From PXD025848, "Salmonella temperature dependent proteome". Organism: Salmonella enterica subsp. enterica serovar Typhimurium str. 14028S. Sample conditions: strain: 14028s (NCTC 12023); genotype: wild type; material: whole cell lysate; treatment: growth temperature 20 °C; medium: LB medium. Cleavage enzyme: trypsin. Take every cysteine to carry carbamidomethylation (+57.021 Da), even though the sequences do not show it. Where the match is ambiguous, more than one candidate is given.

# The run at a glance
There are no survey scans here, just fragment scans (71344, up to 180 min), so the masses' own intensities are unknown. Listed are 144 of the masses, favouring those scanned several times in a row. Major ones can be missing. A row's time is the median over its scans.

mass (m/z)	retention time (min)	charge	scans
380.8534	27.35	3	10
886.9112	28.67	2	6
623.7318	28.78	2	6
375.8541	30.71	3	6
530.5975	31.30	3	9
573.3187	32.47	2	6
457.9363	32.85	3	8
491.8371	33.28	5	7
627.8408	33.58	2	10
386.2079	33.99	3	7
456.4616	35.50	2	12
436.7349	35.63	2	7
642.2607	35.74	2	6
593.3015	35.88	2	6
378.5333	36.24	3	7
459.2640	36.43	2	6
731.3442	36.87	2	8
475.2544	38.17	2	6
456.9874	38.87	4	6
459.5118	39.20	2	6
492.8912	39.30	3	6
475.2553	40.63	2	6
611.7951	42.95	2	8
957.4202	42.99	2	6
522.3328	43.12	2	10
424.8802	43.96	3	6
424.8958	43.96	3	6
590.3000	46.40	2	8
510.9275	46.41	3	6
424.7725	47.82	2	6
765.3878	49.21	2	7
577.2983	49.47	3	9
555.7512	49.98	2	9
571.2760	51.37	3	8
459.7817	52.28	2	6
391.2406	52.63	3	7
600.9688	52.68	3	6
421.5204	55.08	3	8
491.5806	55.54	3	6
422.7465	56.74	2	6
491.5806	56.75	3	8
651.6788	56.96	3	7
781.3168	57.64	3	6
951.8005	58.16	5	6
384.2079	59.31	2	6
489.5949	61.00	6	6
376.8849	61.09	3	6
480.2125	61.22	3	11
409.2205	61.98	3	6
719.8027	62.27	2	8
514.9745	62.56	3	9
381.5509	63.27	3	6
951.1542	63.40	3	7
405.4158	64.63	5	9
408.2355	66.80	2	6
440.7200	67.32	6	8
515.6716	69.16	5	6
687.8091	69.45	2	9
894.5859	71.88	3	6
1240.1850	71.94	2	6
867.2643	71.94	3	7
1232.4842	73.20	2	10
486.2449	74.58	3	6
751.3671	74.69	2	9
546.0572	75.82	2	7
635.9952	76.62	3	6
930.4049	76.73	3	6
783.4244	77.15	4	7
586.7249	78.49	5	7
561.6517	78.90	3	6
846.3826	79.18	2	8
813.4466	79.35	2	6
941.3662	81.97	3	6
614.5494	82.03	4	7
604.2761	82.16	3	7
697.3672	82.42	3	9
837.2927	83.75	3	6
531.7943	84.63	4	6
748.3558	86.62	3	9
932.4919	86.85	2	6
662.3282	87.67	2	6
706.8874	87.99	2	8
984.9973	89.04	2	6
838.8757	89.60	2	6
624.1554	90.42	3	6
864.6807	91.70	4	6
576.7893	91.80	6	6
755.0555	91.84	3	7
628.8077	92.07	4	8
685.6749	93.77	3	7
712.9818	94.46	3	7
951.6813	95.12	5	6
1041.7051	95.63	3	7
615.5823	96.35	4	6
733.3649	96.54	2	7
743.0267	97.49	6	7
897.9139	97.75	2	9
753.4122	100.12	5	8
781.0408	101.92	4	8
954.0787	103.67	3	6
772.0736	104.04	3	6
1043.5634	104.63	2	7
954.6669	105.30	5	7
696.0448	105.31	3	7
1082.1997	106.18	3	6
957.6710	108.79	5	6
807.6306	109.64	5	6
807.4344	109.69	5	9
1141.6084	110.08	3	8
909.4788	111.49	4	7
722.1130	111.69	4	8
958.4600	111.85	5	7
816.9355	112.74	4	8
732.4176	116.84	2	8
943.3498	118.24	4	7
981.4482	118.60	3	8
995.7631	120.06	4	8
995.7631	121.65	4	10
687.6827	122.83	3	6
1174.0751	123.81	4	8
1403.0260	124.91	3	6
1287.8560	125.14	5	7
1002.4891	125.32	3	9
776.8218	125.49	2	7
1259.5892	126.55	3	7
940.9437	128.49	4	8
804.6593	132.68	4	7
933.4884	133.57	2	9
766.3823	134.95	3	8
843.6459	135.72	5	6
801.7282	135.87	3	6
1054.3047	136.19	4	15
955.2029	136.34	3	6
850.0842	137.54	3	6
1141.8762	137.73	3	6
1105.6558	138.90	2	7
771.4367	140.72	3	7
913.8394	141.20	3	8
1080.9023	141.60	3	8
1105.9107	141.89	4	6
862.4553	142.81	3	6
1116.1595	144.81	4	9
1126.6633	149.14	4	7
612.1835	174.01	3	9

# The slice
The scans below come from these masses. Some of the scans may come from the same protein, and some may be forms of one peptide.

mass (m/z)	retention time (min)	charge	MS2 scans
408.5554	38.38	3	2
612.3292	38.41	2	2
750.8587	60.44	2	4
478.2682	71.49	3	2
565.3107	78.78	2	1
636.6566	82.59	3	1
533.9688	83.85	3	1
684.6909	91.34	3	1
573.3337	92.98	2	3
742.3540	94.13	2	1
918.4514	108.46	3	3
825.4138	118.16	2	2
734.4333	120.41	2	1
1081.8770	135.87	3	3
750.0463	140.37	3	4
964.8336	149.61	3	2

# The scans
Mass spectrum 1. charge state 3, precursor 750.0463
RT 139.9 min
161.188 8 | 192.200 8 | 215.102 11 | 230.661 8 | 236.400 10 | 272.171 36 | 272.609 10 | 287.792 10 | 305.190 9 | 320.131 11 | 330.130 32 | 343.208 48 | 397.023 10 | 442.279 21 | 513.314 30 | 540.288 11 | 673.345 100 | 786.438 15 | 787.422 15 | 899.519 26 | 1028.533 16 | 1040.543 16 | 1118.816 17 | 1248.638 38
Call: VDDVASAAGTLGYELLCAVAPR
Reliability: highly likely
Close rivals: none
Source protein: Alanine racemase, catabolic (dadX, P06191)
Annotated peaks:
673.345: y6
343.208: y3
1248.638: y11
272.171: y2
330.130: b3
513.314: y5
899.519: y8
442.279: y4
786.438: y7
215.102: b2

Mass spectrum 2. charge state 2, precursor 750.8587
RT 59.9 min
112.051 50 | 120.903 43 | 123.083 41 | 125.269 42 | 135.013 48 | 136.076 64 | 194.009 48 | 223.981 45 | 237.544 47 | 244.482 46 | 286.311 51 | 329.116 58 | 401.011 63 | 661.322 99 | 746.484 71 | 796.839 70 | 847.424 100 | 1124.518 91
Call: VGYGGGYSVTQEQR
Reliability: about even
Close rivals: none
Source protein: Alanine racemase, catabolic (dadX, P06191), if the peptide is right
Annotated peaks:
847.424: y7
661.322: y5
1124.518: y10
136.076: immonium Y

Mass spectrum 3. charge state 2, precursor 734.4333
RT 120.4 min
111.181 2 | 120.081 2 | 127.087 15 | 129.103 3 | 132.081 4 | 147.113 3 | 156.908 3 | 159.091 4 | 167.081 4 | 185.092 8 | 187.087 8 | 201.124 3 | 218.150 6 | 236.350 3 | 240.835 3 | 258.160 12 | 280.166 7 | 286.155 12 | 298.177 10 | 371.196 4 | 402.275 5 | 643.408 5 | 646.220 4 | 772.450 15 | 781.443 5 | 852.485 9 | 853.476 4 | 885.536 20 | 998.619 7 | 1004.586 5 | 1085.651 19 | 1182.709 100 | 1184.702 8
Call: VWPSILEQIAIAK
Reliability: almost certain
Close rivals: none
Source protein: Serine/threonine kinase YeaG (yeaG, A0A0F6B0L0)
Annotated peaks:
1182.709: y11
885.536: y8
1085.651: y10
772.450: y7
286.155: b2
258.160: a2
298.177: PSI internal
185.092: PS internal
280.166: PSI-18 internal
998.619: y9
218.150: y2
643.408: y6
402.275: y4
159.091: immonium W
167.081: PS-18 internal
129.103: y1-18
201.124: y2-17
147.113: y1

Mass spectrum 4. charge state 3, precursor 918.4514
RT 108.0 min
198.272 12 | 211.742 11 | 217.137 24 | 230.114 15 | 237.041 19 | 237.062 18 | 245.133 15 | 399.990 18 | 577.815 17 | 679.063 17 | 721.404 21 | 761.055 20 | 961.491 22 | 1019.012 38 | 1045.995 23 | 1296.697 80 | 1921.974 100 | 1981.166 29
Call: MLMNNLDPDVAENPHELVVYGGIGR
Reliability: about even
Close rivals: none
Source protein: Urocanate hydratase (hutU, Q8Z897), if the peptide is right
Annotated peaks:
1921.974: y18
1296.697: y12
1019.012: y19^2+
217.137: a2
961.491: y18^2+
721.404: y7
245.133: b2

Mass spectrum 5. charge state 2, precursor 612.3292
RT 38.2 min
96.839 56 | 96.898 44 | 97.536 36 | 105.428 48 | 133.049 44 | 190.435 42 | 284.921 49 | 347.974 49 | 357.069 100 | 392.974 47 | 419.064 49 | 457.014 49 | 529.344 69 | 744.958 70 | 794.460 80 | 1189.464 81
Call: SDGAVHQGIIAR
Reliability: about even
Close rivals: none
Source protein: 23S rRNA (guanosine-2'-O-)-methyltransferase RlmB (rlmB, Q8ZKA2), if the peptide is right
Annotated peaks:
794.460: y7
529.344: y5

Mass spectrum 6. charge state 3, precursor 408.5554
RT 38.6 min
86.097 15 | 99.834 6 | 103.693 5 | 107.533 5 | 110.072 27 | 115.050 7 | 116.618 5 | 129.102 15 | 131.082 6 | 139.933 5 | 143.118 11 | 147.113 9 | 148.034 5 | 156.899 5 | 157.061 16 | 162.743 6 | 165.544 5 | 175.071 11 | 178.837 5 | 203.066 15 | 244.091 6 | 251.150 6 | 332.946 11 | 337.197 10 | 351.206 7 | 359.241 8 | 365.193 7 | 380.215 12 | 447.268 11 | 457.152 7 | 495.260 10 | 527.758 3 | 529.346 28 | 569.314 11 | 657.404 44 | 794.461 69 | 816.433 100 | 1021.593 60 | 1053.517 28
Call: SDGAVHQGIIAR
Reliability: almost certain
Close rivals: none
Source protein: 23S rRNA (guanosine-2'-O-)-methyltransferase RlmB (rlmB, Q8ZKA2)
Annotated peaks:
794.461: y7
1021.593: y10
657.404: y6
529.346: y5
110.072: immonium H
86.097: immonium L/I
203.066: b2
175.071: a2
447.268: y8^2+
359.241: y3
365.193: VHQ internal
244.091: DGA internal

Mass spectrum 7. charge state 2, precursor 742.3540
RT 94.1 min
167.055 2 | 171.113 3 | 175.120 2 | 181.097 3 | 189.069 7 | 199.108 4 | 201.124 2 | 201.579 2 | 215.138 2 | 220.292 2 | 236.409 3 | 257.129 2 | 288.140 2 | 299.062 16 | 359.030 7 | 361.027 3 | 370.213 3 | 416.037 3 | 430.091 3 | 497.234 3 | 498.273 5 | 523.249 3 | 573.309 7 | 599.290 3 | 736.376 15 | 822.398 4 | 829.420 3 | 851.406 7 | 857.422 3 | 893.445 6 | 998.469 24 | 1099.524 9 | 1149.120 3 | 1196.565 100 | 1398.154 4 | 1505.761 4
Call: MGVPTFDYGNNIR
Reliability: almost certain
Close rivals: none
Source protein: Urocanate hydratase (hutU, Q8Z897)
Annotated peaks:
1196.565: y10
998.469: y8
736.376: y6
1099.524: y9
189.069: b2
573.309: y5
851.406: y7
199.108: PT internal
171.113: PT-28 internal
181.097: PT-18 internal
175.120: y1
288.140: b3

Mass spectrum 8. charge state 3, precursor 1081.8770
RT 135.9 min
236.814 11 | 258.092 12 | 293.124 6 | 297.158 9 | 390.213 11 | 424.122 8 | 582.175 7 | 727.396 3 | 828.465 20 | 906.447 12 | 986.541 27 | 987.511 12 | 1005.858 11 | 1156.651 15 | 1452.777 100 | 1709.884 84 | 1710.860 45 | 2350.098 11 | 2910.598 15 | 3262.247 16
Call: TVGTVSMDMLAVDLTPCPQAGIGTPVELWGK
Reliability: about even
Close rivals: none
Source protein: Alanine racemase, catabolic (dadX, P06191), if the peptide is right
Annotated peaks:
1452.777: y14
1709.884: y16
986.541: y9
828.465: y7
1156.651: y11
258.092: PC internal
390.213: y3
297.158: PQA internal

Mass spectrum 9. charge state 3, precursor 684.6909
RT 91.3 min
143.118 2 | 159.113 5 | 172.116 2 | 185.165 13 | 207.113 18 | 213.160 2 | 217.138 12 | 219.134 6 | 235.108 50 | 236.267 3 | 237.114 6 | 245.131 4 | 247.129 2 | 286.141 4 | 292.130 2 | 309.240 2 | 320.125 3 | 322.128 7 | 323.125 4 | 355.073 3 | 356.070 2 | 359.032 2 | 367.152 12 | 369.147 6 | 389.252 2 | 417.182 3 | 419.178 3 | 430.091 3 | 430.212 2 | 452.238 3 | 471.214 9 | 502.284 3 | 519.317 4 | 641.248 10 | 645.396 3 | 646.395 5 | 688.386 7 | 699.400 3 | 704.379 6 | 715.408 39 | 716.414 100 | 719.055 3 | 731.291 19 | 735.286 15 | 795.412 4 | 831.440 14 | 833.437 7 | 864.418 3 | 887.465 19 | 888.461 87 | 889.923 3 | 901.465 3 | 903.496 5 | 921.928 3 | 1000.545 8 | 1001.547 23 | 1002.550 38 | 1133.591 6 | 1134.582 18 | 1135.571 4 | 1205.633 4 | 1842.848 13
Call: no peptide assigned

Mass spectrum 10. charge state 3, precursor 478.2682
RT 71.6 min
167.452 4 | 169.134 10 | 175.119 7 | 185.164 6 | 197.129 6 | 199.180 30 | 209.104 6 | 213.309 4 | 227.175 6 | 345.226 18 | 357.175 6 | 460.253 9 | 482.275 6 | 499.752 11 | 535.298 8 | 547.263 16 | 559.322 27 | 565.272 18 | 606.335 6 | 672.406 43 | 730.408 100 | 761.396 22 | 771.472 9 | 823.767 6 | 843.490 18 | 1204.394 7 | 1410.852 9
Call: HAPTGTPVLVDGIR
Reliability: almost certain
Close rivals: none
Source protein: Alanine racemase, catabolic (dadX, P06191)
Annotated peaks:
672.406: y6
559.322: y5
761.396: b8
565.272: b6
345.226: y3
547.263: b6-18
169.134: PV-28 internal
460.253: y4
771.472: y7
175.119: y1
197.129: PV internal
209.104: b2
357.175: PTGT internal

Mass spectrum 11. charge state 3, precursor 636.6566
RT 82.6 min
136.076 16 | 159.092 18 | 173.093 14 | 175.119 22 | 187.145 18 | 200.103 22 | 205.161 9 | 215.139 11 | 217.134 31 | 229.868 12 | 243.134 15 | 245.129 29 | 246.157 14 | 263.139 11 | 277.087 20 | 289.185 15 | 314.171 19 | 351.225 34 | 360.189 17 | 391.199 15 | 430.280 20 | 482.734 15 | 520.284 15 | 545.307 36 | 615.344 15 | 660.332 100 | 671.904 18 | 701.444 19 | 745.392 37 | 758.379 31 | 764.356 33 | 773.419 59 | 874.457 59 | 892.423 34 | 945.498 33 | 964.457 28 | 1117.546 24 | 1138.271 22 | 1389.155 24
Call: TRYVDEQAATLDDALAR
Reliability: almost certain
Close rivals: none
Source protein: Urocanate hydratase (hutU, Q8Z897)
Annotated peaks:
660.332: y6
773.419: y7
874.457: y8
545.307: y5
892.423: b7
945.498: y9
764.356: b6
1117.546: b10-18
175.119: y1
200.103: QA internal
430.280: y4
187.145: TL-28 internal
136.076: immonium Y
520.284: b4
246.157: y2
173.093: AT internal
215.139: TL internal
263.139: YV internal

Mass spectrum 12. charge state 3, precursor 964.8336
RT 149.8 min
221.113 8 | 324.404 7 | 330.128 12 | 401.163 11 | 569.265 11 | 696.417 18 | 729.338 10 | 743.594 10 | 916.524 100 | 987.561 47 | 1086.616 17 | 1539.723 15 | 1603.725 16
Compared with scan 1, this peptide measures about 644.36 Da heavier. Shared peaks include scan 1's b3. Shifted by that mass: that scan's y2 to 916.524 (y8 here), y3 to 987.561 (y9 here), y4 to 1086.616 (y10 here).
Call: VDDVASAAGTLGYELLCAVAPRVPFVTT
Reliability: about even
Close rivals: none
Source protein: Alanine racemase, catabolic (dadX, P06191), if the peptide is right
Annotated peaks:
916.524: y8
987.561: y9
696.417: PRVPFV internal
1086.616: y10
330.128: b3
401.163: DDVA internal
729.338: b8
221.113: y2

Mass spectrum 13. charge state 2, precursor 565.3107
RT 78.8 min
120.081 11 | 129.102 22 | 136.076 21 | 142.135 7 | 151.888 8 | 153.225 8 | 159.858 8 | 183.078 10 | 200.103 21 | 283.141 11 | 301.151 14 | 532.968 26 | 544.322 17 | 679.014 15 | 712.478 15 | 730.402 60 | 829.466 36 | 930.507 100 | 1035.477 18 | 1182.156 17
Call: AQTVWQQLR
Reliability: almost certain
Close rivals: none
Source protein: Alanine racemase, catabolic (dadX, P06191)
Annotated peaks:
930.507: y7
730.402: y5
829.466: y6
200.103: b2
544.322: y4
301.151: b3
283.141: b3-18
183.078: b2-17

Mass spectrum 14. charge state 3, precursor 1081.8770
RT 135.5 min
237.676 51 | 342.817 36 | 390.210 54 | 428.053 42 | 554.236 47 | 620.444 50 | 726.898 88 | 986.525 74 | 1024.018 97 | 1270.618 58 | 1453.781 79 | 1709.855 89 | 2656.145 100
Call: TVGTVSMDMLAVDLTPCPQAGIGTPVELWGK
Reliability: about even
Close rivals: none
Source protein: Alanine racemase, catabolic (dadX, P06191), if the peptide is right
Annotated peaks:
1709.855: y16
726.898: y14^2+
986.525: y9
390.210: y3
554.236: PCPQA internal

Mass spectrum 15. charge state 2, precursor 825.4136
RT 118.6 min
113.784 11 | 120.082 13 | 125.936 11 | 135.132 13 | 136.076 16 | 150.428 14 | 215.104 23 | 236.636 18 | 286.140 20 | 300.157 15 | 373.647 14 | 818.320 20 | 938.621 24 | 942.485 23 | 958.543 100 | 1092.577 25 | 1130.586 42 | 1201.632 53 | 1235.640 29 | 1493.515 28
Call: VDAYAGDPILSLMER
Reliability: highly likely
Close rivals: none
Source protein: Aromatic-amino-acid aminotransferase (tyrB, P74861)
Annotated peaks:
958.543: y8
1201.632: y11
1130.586: y10
215.104: b2
286.140: b3
136.076: immonium Y

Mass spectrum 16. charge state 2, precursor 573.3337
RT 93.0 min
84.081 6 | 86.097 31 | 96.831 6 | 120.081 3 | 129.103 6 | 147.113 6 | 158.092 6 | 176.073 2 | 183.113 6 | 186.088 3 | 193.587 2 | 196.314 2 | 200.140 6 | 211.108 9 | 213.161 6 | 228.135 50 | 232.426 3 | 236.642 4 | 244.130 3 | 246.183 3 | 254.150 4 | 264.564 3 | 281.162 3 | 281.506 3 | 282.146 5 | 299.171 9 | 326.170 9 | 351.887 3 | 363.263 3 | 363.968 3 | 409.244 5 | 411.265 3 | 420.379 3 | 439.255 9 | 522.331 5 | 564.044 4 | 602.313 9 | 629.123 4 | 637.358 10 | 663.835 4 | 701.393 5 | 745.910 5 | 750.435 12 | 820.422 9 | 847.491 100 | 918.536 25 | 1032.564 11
Call: LNAPLDIYVK
Reliability: almost certain
Close rivals: none
Source protein: Alanine racemase, catabolic (dadX, P06191)
Annotated peaks:
847.491: y7
228.135: b2
86.097: immonium L/I
918.536: y8
750.435: y6
1032.564: y9
637.358: y5
326.170: PLD internal
439.255: PLDI internal
211.108: b2-17
299.171: b3
147.113: y1
158.092: NA-28 internal
129.103: y1-18
200.140: a2
84.081: immonium K-17
522.331: y4
409.244: y3
282.146: b3-17
186.088: NA internal
246.183: y2
281.162: b3-18

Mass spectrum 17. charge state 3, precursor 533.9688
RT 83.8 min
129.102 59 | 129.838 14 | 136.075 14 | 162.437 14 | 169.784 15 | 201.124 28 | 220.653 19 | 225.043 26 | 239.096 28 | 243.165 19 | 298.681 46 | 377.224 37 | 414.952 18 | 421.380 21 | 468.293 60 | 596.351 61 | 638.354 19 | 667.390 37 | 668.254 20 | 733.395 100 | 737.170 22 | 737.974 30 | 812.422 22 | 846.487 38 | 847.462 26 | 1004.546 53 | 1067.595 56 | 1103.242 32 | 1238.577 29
Call: TRPIQASLDLQVMK
Reliability: highly likely
Close rivals: none
Source protein: Alanine racemase, catabolic (dadX, P06191)
Annotated peaks:
733.395: y6
596.351: b5
468.293: b4
129.102: y1-18
1004.546: y9
298.681: b5^2+
846.487: y7
377.224: y3
667.390: b6
201.124: SL internal

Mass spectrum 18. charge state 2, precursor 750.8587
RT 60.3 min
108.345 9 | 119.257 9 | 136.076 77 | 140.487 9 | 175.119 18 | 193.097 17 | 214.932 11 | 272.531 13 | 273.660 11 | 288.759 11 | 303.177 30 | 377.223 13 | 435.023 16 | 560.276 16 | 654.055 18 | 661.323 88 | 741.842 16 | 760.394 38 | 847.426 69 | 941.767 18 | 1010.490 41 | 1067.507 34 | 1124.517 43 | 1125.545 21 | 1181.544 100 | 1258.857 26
Call: VGYGGGYSVTQEQR
Reliability: almost certain
Close rivals: none
Source protein: Alanine racemase, catabolic (dadX, P06191)
Annotated peaks:
1181.544: y11
661.323: y5
136.076: immonium Y
847.426: y7
1124.517: y10
1010.490: y8
760.394: y6
1067.507: y9
303.177: y2
175.119: y1
560.276: y4
741.842: prec-18^2+

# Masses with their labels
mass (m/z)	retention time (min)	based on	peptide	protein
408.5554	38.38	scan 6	SDGAVHQGIIAR	rlmB
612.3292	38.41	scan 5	SDGAVHQGIIAR (uncertain)	rlmB, if the peptide is right
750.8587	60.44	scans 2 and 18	VGYGGGYSVTQEQR	dadX
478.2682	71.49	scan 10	HAPTGTPVLVDGIR	dadX
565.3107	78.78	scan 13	AQTVWQQLR	dadX
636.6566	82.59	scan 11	TRYVDEQAATLDDALAR	hutU
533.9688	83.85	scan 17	TRPIQASLDLQVMK	dadX
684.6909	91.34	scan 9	not assigned	-
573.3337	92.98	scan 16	LNAPLDIYVK	dadX
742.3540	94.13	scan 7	MGVPTFDYGNNIR	hutU
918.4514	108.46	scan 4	MLMNNLDPDVAENPHELVVYGGIGR (uncertain)	hutU, if the peptide is right
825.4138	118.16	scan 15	VDAYAGDPILSLMER	tyrB
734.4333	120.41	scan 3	VWPSILEQIAIAK	yeaG
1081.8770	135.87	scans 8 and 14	TVGTVSMDMLAVDLTPCPQAGIGTPVELWGK (uncertain)	dadX, if the peptide is right
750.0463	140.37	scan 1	VDDVASAAGTLGYELLCAVAPR	dadX
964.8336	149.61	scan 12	VDDVASAAGTLGYELLCAVAPRVPFVTT (uncertain)	dadX, if the peptide is right

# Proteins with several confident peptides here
- Scans 1, 10, 13, 16, 17 and 18: 6 peptides of Alanine racemase, catabolic (dadX, P06191). These scans cover residues 2-15, 114-123, 138-146, 251-264, 279-292 and 329-350 of its 356 residues. Scans 2, 8, 12 and 14 may belong here too.
- Scans 7 and 11: 2 peptides of Urocanate hydratase (hutU, Q8Z897). These scans cover residues 208-224 and 315-327 of its 561 residues. Scan 4 may belong here too.